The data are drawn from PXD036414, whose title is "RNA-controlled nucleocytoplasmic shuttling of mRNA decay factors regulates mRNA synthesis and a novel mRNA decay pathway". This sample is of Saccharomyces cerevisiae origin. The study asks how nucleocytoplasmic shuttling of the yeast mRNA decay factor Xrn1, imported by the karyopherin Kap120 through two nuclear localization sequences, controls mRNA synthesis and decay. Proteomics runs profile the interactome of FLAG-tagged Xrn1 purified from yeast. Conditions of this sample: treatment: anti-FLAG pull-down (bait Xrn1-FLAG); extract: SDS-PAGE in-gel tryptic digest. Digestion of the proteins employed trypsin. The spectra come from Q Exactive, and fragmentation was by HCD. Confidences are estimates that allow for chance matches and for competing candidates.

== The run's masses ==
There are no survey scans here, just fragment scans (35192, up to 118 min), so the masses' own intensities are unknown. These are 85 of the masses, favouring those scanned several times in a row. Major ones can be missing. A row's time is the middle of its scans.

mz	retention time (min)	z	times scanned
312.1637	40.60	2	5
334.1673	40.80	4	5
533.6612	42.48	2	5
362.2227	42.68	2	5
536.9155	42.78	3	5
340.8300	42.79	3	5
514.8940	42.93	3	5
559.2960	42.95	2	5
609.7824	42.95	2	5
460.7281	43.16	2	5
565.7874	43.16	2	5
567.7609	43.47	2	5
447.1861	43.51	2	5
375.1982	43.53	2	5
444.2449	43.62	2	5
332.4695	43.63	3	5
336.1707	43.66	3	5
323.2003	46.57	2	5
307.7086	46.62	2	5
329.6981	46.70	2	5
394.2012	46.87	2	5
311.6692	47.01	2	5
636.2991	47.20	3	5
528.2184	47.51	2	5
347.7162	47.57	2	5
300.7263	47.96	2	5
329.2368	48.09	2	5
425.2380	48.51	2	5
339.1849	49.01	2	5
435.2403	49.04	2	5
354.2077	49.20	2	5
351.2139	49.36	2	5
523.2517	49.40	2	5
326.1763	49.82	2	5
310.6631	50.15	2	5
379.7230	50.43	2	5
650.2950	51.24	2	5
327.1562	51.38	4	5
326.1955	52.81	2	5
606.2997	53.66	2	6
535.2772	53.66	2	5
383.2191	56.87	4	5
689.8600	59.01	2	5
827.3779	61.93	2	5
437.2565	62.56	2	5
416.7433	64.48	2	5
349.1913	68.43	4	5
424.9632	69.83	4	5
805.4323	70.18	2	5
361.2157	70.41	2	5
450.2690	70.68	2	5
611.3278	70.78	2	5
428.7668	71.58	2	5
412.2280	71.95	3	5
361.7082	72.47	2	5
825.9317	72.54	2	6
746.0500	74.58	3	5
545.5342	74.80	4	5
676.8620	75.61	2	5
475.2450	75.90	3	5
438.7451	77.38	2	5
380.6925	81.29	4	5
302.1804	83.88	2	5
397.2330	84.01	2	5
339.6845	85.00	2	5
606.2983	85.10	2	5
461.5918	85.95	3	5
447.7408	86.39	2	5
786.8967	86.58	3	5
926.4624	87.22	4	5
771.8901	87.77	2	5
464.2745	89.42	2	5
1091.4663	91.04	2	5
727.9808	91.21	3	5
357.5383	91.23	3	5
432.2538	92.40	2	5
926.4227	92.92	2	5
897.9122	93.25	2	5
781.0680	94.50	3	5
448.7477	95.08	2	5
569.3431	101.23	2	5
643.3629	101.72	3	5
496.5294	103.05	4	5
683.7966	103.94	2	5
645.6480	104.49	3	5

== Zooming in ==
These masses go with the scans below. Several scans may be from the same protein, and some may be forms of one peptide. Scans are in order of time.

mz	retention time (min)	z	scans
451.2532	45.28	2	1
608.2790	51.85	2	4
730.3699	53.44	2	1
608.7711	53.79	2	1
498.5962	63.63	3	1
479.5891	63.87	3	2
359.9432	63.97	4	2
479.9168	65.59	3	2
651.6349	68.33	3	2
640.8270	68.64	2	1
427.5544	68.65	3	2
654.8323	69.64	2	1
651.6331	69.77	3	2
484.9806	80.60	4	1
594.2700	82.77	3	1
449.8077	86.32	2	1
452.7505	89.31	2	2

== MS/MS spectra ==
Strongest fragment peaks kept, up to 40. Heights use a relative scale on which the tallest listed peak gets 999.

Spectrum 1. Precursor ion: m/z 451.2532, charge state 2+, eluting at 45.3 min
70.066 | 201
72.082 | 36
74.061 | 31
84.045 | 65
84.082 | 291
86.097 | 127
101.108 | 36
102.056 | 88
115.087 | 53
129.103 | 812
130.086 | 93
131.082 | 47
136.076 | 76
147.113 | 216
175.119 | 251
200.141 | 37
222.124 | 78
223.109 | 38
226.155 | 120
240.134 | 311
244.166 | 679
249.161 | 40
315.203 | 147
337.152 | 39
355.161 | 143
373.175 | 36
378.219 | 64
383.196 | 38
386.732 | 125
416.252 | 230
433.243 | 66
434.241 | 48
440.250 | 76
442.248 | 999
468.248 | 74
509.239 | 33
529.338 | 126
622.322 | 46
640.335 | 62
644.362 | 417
Top hit: EKDITAPK, probability 0.99
Peaks accounted for: 70.066 [immonium P], 74.061 [immonium T], 84.045 [immonium E-H2O], 84.082 [immonium K-NH3], 86.097 [immonium L/I], 101.108 [immonium K], 102.056 [a1+], 129.103 [y1-H2O+], 130.086 [y1-NH3+], 147.113 [y1+], 226.155 [y2-H2O+], 240.134 [b2-H2O+], 244.166 [y2+], 315.203 [y3+], 355.161 [b3-H2O+], 373.175 [b3+], 378.219 [y7-NH3++], 386.732 [y7++], 416.252 [y4+], 442.248 [precursor-H2O++], 468.248 [b4-H2O+], 529.338 [y5+], 640.335 [b6-H2O+], 644.362 [y6+]

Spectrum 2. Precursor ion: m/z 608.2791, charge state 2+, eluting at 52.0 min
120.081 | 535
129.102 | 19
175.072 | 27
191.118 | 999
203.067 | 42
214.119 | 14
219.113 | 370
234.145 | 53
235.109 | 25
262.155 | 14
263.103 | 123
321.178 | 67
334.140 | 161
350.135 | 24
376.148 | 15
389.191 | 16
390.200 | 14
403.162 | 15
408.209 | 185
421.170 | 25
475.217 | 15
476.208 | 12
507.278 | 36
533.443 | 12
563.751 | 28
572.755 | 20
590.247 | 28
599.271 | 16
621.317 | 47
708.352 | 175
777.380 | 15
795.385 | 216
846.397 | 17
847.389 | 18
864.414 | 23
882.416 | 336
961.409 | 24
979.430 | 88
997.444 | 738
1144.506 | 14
Top hit: AFDSSSNVSSSK, probability 0.99
Peaks accounted for: 120.081 [immonium F], 129.102 [y1-H2O+], 175.072 [int. SS], 191.118 [a2+], 203.067 [int. DS], 214.119 [int. NV], 219.113 [b2+], 234.145 [y2+], 235.109 [int. FD-CO], 263.103 [int. FD], 321.178 [y3+], 334.140 [b3+], 350.135 [int. FDS], 376.148 [int. SSSN], 389.191 [y8-H2O++], 390.200 [y4-H2O+], 403.162 [b4-H2O+], 408.209 [y4+], 421.170 [b4+], 507.278 [y5+], 563.751 [y11-H2O++], 572.755 [y11++], 599.271 [precursor-H2O++], 621.317 [y6+], 708.352 [y7+], 777.380 [y8-H2O+], 795.385 [y8+], 864.414 [y9-H2O+], 882.416 [y9+], 979.430 [y10-H2O+], 997.444 [y10+], 1144.506 [y11+]

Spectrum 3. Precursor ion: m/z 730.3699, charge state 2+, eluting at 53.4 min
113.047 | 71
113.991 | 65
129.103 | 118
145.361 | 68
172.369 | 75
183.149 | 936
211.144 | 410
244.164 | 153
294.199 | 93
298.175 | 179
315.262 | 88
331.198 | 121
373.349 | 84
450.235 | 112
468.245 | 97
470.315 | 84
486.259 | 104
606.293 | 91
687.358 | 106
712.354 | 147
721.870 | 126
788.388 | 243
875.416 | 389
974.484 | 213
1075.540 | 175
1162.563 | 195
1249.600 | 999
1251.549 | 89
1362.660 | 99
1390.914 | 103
Top hit: PISSTVSSNQQSPK, probability 0.99
Peaks accounted for: 129.103 [y1-H2O+], 183.149 [a2+], 211.144 [b2+], 244.164 [y2+], 298.175 [b3+], 331.198 [y3+], 468.245 [b5-H2O+], 486.259 [b5+], 721.870 [precursor-NH3++], 788.388 [y7+], 875.416 [y8+], 974.484 [y9+], 1075.540 [y10+], 1162.563 [y11+], 1249.600 [y12+], 1362.660 [y13+]

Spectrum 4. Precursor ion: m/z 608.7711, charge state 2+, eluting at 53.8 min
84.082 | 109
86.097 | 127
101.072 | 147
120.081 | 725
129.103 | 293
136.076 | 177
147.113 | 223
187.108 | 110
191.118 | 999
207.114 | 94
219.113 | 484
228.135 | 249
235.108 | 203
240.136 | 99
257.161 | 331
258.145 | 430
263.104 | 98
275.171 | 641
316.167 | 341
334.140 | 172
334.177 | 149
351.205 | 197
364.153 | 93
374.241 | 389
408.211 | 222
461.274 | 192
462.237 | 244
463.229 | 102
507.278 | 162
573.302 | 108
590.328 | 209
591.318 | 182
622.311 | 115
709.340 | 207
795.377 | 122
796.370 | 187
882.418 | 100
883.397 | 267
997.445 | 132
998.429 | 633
Against scan 2, the neutral mass is about 0.98 Da heavier. Shared peaks include that scan's b2+, b3+, y4+ and y5+. Moved by the same mass: scan 2's y6+ to 622.311, y7+ to 709.340, y8+ to 796.370, y9+ to 883.397, y10+ to 998.429.
Top hit: AFDSSSN[+0.9840]VSSSK, probability 0.99
Peaks accounted for: 84.082 [immonium K-NH3], 120.081 [immonium F], 129.103 [y1-H2O+], 147.113 [y1+], 187.108 [int. VS], 191.118 [a2+], 219.113 [b2+], 235.108 [int. FD-CO], 263.104 [int. FD], 334.140 [b3+], 408.211 [y4+], 507.278 [y5+], 622.311 [y6+], 709.340 [y7+], 796.370 [y8+], 883.397 [y9+], 998.429 [y10+]

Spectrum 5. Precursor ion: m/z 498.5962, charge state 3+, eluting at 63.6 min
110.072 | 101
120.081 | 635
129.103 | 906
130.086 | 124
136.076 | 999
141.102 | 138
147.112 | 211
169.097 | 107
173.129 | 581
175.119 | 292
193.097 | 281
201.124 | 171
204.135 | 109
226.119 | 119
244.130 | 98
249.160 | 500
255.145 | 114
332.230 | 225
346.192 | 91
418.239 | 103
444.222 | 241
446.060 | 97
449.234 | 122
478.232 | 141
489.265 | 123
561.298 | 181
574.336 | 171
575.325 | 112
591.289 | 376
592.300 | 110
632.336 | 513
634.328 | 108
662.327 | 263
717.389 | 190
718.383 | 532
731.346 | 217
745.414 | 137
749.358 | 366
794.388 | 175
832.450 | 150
Top hit: RGETFASLANDK[+57.0215]K, probability 0.75
Peaks accounted for: 120.081 [immonium F], 129.103 [y1-H2O+], 130.086 [y1-NH3+], 147.112 [y1+], 332.230 [y2+], 444.222 [b4+], 561.298 [y4+], 591.289 [b5+], 632.336 [y5+], 634.328 [a6+], 662.327 [b6+], 731.346 [b7-H2O+], 745.414 [y6+], 749.358 [b7+], 832.450 [y7+]

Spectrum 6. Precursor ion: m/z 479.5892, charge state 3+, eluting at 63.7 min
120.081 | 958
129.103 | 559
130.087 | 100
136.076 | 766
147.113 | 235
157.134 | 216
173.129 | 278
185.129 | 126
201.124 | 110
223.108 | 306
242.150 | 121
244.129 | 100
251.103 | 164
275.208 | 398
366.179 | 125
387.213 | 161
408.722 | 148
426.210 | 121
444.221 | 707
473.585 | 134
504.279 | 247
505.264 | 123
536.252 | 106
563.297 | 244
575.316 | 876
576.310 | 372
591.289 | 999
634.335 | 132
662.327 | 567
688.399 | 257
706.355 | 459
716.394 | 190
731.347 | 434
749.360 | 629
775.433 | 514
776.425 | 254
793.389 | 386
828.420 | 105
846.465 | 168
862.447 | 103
Top hit: RGETFASLANDKK, probability 0.99
Peaks accounted for: 120.081 [immonium F], 129.103 [y1-H2O+], 130.087 [y1-NH3+], 147.113 [y1+], 157.134 [int. LA-CO], 173.129 [int. SL-CO], 185.129 [int. LA], 201.124 [int. SL], 244.129 [y4-NH3++], 275.208 [y2+], 366.179 [b7-H2O++], 426.210 [b4-H2O+], 444.221 [b4+], 473.585 [precursor-H2O+++], 504.279 [y4+], 563.297 [a5+], 575.316 [y5+], 591.289 [b5+], 634.335 [a6+], 662.327 [b6+], 688.399 [y6+], 731.347 [b7-H2O+], 749.360 [b7+], 775.433 [y7+], 846.465 [y8+], 862.447 [b8+]

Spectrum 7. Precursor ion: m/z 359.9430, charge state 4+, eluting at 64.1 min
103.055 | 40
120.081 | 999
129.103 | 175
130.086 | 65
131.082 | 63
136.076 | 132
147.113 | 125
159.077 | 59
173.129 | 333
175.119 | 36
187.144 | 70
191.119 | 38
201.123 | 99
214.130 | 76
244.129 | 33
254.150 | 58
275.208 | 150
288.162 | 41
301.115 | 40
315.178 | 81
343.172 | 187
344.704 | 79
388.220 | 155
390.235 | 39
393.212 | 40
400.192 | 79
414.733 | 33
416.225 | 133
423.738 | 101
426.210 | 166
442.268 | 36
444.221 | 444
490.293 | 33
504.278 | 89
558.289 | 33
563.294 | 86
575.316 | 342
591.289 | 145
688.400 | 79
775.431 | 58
Same neutral mass as scan 6, at another charge and at about the same time. The peaks in common include scan 6's b4+, b5+, y1+, y2+, y4+, y5+, y6+ and y7+.
Top hit: RGETFASLANDKK, probability 0.99
Peaks accounted for: 120.081 [immonium F], 129.103 [y1-H2O+], 130.086 [y1-NH3+], 131.082 [int. AS-CO], 147.113 [y1+], 159.077 [int. AS], 173.129 [int. SL-CO], 201.123 [int. SL], 214.130 [b2+], 244.129 [y4-NH3++], 275.208 [y2+], 288.162 [y5++], 301.115 [int. AND], 315.178 [a3+], 343.172 [b3+], 344.704 [y6++], 388.220 [y7++], 390.235 [y3+], 414.733 [y8-H2O++], 416.225 [a4+], 423.738 [y8++], 426.210 [b4-H2O+], 444.221 [b4+], 504.278 [y4+], 558.289 [y5-NH3+], 563.294 [a5+], 575.316 [y5+], 591.289 [b5+], 688.400 [y6+], 775.431 [y7+]

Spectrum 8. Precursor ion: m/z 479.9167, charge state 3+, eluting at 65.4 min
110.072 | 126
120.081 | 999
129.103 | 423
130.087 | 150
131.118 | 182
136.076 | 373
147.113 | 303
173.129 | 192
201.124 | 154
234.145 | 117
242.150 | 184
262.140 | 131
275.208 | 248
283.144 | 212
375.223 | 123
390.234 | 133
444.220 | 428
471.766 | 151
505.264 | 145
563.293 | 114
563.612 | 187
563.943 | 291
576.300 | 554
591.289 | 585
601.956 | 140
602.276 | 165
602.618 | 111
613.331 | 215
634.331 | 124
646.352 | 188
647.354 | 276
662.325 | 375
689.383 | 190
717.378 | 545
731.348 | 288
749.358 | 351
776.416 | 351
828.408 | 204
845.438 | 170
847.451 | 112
Relative to scan 6, this peptide measures about 0.98 Da heavier. Shared peaks include scan 6's b4+, b5+, b6+, b7+, y1+ and y2+. Moved by the same mass: that scan's y4+ to 505.264, y5+ to 576.300, y6+ to 689.383, y7+ to 776.416, y8+ to 847.451.
Top hit: RGETFASLAN[+0.9840]DKK, probability 0.99
Peaks accounted for: 120.081 [immonium F], 129.103 [y1-H2O+], 130.087 [y1-NH3+], 147.113 [y1+], 173.129 [int. SL-CO], 201.124 [int. SL], 275.208 [y2+], 390.234 [y3+], 444.220 [b4+], 505.264 [y4+], 563.293 [a5+], 576.300 [y5+], 591.289 [b5+], 634.331 [a6+], 662.325 [b6+], 689.383 [y6+], 731.348 [b7-H2O+], 749.358 [b7+], 776.416 [y7+], 847.451 [y8+]

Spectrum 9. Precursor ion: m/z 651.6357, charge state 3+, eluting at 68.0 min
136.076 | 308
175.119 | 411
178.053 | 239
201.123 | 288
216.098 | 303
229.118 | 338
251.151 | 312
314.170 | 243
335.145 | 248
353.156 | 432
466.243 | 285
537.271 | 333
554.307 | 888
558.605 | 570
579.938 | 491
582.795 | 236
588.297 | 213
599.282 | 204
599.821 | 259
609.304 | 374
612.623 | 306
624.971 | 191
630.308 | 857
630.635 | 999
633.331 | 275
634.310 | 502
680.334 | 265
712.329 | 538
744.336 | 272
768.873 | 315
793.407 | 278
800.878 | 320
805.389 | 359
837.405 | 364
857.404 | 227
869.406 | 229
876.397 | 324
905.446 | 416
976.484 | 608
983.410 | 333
Top hit: SQHLSGDEEIM[+15.9949]MM[+31.9898]LKR, probability 0.15 or SQHLSGDEEIM[+15.9949]M[+31.9898]MLKR, probability 0.15 or SQHLSGDEEIMM[+31.9898]M[+15.9949]LKR, probability 0.10
Fragments explained for the first candidate: 175.119 [y1+], 216.098 [b2+], 335.145 [b3-H2O+], 353.156 [b3+], 466.243 [b4+], 579.938 [y14+++], 630.308 [precursor-CH4SO+++], 712.329 [y12-CH4SO++], 744.336 [y12++], 768.873 [y13-CH4SO++], 793.407 [y6-CH4SO+], 800.878 [y13++], 837.405 [y14-CH4SO++], 857.404 [y6+], 869.406 [y14++], 983.410 [b9+]

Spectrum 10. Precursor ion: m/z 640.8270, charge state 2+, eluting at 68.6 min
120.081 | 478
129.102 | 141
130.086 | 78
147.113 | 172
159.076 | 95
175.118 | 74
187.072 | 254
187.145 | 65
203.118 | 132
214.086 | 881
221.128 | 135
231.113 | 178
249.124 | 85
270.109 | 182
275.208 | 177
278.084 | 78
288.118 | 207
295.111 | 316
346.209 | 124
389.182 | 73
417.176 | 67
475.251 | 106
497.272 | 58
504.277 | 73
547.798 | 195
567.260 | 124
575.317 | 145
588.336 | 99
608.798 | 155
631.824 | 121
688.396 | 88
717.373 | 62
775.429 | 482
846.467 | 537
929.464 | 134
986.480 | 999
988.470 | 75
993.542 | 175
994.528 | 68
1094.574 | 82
Relative to scan 7, the neutral mass is about 156.10 Da lighter. Shared peaks include that scan's y1+, y2+, y4+, y5+, y6+ and y7+. Shifted by that mass: that scan's b3+ to 187.072 (b2+ here), b4+ to 288.118 (b3+ here).
Top hit: GETFASLANDKK, probability 0.99
Peaks accounted for: 120.081 [immonium F], 129.102 [y1-H2O+], 130.086 [y1-NH3+], 147.113 [y1+], 159.076 [a2+], 187.072 [b2+], 221.128 [int. TF-CO], 231.113 [int. TF-H2O], 249.124 [int. TF], 270.109 [b3-H2O+], 275.208 [y2+], 288.118 [b3+], 417.176 [b4-H2O+], 497.272 [y9++], 504.277 [y4+], 547.798 [y10++], 575.317 [y5+], 631.824 [precursor-H2O++], 688.396 [y6+], 775.429 [y7+], 846.467 [y8+], 993.542 [y9+], 1094.574 [y10+]
Probably co-isolated: FM[+15.9949]GPDEIEAQK [z=2] - 295.111 [b2+], 346.209 [y3+], 475.251 [y4+], 588.336 [y5+], 717.373 [y6+], 986.480 [y9+]

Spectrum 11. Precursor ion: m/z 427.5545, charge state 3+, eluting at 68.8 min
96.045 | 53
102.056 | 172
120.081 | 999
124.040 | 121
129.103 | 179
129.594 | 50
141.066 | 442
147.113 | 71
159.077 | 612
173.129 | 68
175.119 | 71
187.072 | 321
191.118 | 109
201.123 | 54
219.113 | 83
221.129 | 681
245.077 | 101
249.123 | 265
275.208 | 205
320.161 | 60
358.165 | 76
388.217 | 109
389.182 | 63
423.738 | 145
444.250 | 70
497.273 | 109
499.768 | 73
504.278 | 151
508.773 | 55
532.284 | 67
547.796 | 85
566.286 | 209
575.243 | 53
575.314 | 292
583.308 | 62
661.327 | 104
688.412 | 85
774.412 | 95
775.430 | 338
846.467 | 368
Same neutral mass as scan 10, at another charge and at about the same time. Recurring here: that scan's y1+, y2+, y4+, y5+, y7+, y8+, y9++ and y10++.
Top hit: GETFASLANDKK, probability 0.99
Peaks accounted for: 102.056 [immonium E], 120.081 [immonium F], 129.103 [y1-H2O+], 129.594 [y2-NH3++], 147.113 [y1+], 159.077 [a2+], 173.129 [int. SL-CO], 187.072 [b2+], 191.118 [int. FA-CO], 201.123 [int. SL], 219.113 [int. FA], 221.129 [int. TF-CO], 249.123 [int. TF], 275.208 [y2+], 320.161 [int. TFA], 388.217 [y7++], 423.738 [y8++], 497.273 [y9++], 504.278 [y4+], 547.796 [y10++], 575.243 [b6-H2O+], 575.314 [y5+], 775.430 [y7+], 846.467 [y8+]

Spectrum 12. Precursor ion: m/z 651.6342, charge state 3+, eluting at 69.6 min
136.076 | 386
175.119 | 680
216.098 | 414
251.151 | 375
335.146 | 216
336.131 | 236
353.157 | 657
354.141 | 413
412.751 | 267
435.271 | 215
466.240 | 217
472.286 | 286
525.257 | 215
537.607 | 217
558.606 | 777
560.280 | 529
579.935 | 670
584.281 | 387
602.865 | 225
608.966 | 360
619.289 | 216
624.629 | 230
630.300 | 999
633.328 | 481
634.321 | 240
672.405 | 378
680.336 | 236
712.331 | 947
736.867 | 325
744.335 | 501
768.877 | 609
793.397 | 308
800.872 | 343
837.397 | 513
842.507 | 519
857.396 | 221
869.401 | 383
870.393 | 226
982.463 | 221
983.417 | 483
Top hit: SQHLSGDEEIM[+31.9898]MM[+15.9949]LKR, probability 0.15 or SQHLSGDEEIM[+31.9898]M[+15.9949]MLKR, probability 0.15 or SQHLSGDEEIMM[+31.9898]M[+15.9949]LKR, probability 0.10
Fragments explained for the first candidate: 175.119 [y1+], 216.098 [b2+], 335.146 [b3-H2O+], 336.131 [b3-NH3+], 353.157 [b3+], 466.240 [b4+], 579.935 [y14+++], 630.300 [precursor-CH4SO+++], 712.331 [y12-CH4SO++], 744.335 [y12++], 768.877 [y13-CH4SO++], 800.872 [y13++], 837.397 [y14-CH4SO++], 857.396 [y6+], 869.401 [y14++], 983.417 [b9+]

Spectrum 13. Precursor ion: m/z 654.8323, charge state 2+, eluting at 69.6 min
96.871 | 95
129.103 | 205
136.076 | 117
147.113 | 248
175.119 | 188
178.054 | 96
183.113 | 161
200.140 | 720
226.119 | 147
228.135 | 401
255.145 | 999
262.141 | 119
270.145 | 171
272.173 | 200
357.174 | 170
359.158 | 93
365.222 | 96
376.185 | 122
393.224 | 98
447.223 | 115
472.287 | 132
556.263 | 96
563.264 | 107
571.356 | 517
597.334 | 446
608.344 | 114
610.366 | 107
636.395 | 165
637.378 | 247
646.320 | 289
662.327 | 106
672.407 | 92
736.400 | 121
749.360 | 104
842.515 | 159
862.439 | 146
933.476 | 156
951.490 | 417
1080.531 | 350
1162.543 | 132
Compared with scan 7, the neutral mass is about 128.09 Da lighter. Recurring here: scan 7's y1+. Shifted by that mass: that scan's y3+ to 262.141 (y2+ here), y4+ to 376.185 (y3+ here), y5+ to 447.223 (y4+ here).
Top hit: RGETFASLANDK, probability 0.99
Peaks accounted for: 129.103 [y1-H2O+], 147.113 [y1+], 262.141 [y2+], 359.158 [y3-NH3+], 376.185 [y3+], 447.223 [y4+], 646.320 [precursor-NH3++], 662.327 [b6+], 749.360 [b7+], 862.439 [b8+], 933.476 [b9+], 1162.543 [b11+]

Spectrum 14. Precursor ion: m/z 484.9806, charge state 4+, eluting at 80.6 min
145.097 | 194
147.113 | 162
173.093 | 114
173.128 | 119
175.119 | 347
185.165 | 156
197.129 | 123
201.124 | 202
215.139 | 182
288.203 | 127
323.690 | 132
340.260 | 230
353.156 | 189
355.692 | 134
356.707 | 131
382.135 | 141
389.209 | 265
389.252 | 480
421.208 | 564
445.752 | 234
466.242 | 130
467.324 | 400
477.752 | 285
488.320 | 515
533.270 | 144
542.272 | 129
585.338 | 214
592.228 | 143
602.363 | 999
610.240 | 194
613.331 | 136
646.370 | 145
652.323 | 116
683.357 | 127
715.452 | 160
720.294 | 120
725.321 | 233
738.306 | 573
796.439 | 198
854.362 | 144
Top hit: SQHLSGDEEIMM[+15.9949]M[+15.9949]LKR, probability 0.75 or SQHLSGDEEIM[+15.9949]MM[+15.9949]LKR, probability 0.15 or SQHLSGDEEIM[+15.9949]M[+15.9949]MLKR, probability 0.10
Fragments explained for the first candidate: 175.119 [y1+], 323.690 [y5-CH4SO++], 353.156 [b3+], 355.692 [y5++], 389.209 [y6-CH4SO++], 421.208 [y6++], 445.752 [y7-CH4SO++], 466.242 [b4+], 477.752 [y7++], 533.270 [y8-H2O++], 542.272 [y8++], 646.370 [y5-CH4SO+], 725.321 [b7+], 854.362 [b8+]
Probably co-isolated: EHDIDQLNVTLR [z=3] - 288.203 [y2+], 382.135 [b3+], 389.252 [y3+], 488.320 [y4+], 602.363 [y5+], 715.452 [y6+], 738.306 [b6+]

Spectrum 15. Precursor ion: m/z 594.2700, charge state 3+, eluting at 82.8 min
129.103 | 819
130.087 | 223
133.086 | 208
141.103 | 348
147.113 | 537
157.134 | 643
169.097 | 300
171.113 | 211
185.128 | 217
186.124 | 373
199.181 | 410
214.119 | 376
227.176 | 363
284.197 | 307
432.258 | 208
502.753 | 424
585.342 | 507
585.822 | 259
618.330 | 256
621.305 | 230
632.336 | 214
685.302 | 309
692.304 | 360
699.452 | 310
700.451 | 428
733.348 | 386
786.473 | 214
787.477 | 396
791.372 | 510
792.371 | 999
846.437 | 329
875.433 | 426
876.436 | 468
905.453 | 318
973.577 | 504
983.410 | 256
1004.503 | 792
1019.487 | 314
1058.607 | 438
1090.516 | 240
Top hit: SQHLSGDEEIM[+15.9949]M[+15.9949]MLK, probability 0.25 or SQHLSGDEEIM[+15.9949]MM[+15.9949]LK, probability 0.20 or SQHLSGDEEIMM[+15.9949]M[+15.9949]LK, probability 0.15
Fragments explained for the first candidate: 129.103 [y1-H2O+], 130.087 [y1-NH3+], 147.113 [y1+], 685.302 [y5+], 983.410 [b9+]

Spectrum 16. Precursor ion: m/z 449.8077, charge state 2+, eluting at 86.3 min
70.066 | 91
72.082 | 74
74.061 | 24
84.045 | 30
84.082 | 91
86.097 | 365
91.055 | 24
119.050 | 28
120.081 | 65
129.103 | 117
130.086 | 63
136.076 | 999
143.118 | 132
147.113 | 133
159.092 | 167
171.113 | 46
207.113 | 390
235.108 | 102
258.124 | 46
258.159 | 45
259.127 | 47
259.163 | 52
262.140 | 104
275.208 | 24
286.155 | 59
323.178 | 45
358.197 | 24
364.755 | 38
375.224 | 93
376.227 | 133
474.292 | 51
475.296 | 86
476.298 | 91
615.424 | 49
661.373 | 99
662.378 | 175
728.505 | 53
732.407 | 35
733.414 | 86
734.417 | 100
Top hit: GLLNILKK, probability 0.98
Peaks accounted for: 84.082 [immonium K-NH3], 86.097 [immonium L/I], 129.103 [y1-H2O+], 130.086 [y1-NH3+], 143.118 [a2+], 147.113 [y1+], 171.113 [b2+], 275.208 [y2+], 364.755 [y6++], 615.424 [y5+], 728.505 [y6+]

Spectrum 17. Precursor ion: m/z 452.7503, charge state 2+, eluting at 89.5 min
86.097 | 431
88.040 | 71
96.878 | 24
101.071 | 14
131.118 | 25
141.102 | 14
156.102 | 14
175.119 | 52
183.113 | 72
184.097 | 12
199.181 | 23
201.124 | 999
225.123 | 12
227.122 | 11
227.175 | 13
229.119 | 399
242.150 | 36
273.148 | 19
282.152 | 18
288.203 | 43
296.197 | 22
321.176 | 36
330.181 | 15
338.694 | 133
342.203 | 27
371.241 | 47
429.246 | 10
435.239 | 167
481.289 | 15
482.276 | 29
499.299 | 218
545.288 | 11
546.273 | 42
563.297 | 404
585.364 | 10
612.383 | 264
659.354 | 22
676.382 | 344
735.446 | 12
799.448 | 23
Top hit: DLLQM[+15.9949]LR, probability 0.99
Peaks accounted for: 86.097 [immonium L/I], 88.040 [a1+], 101.071 [immonium Q], 175.119 [y1+], 199.181 [int. LL-CO], 201.124 [a2+], 227.175 [int. LL], 229.119 [b2+], 242.150 [int. LQ], 282.152 [y4++], 288.203 [y2+], 330.181 [y5-NH3++], 338.694 [y5++], 342.203 [b3+], 371.241 [y3-CH4SO+], 435.239 [y3+], 499.299 [y4-CH4SO+], 545.288 [y4-H2O+], 546.273 [y4-NH3+], 563.297 [y4+], 612.383 [y5-CH4SO+], 659.354 [y5-NH3+], 676.382 [y5+]

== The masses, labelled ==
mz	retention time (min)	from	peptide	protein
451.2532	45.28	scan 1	EKDITAPK	DCP2
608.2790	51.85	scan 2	AFDSSSNVSSSK	DCP2
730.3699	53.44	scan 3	PISSTVSSNQQSPK	DCP2
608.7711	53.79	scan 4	AFDSSSN[+0.9840]VSSSK	DCP2
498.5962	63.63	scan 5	RGETFASLANDK[+57.0215]K (uncertain)	DCP2, if the peptide is right
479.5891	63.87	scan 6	RGETFASLANDKK	DCP2
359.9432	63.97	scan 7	RGETFASLANDKK	DCP2
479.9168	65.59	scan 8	RGETFASLAN[+0.9840]DKK	DCP2
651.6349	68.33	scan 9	SQHLSGDEEIM[+15.9949]MM[+31.9898]LKR (only a guess)	DCP2, if the peptide is right
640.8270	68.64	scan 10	GETFASLANDKK	DCP2
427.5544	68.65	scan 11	GETFASLANDKK	DCP2
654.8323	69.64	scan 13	RGETFASLANDK	DCP2
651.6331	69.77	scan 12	SQHLSGDEEIM[+31.9898]MM[+15.9949]LKR (only a guess)	DCP2, if the peptide is right
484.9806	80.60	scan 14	SQHLSGDEEIMM[+15.9949]M[+15.9949]LKR (site uncertain)	DCP2
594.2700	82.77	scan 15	SQHLSGDEEIM[+15.9949]M[+15.9949]MLK (only a guess)	DCP2, if the peptide is right
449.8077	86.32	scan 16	GLLNILKK	DCP2
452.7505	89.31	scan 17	DLLQM[+15.9949]LR	DCP2

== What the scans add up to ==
- Scans 1, 2, 3, 4, 6, 7, 8, 10, 11, 13, 14, 16 and 17: 9 peptides of m7GpppN-mRNA hydrolase (DCP2, P53550). These scans cover residues 707-738, 740-769, 803-810 and 826-833 of its 970 residues. Scans 5, 9, 12 and 15 may belong here too.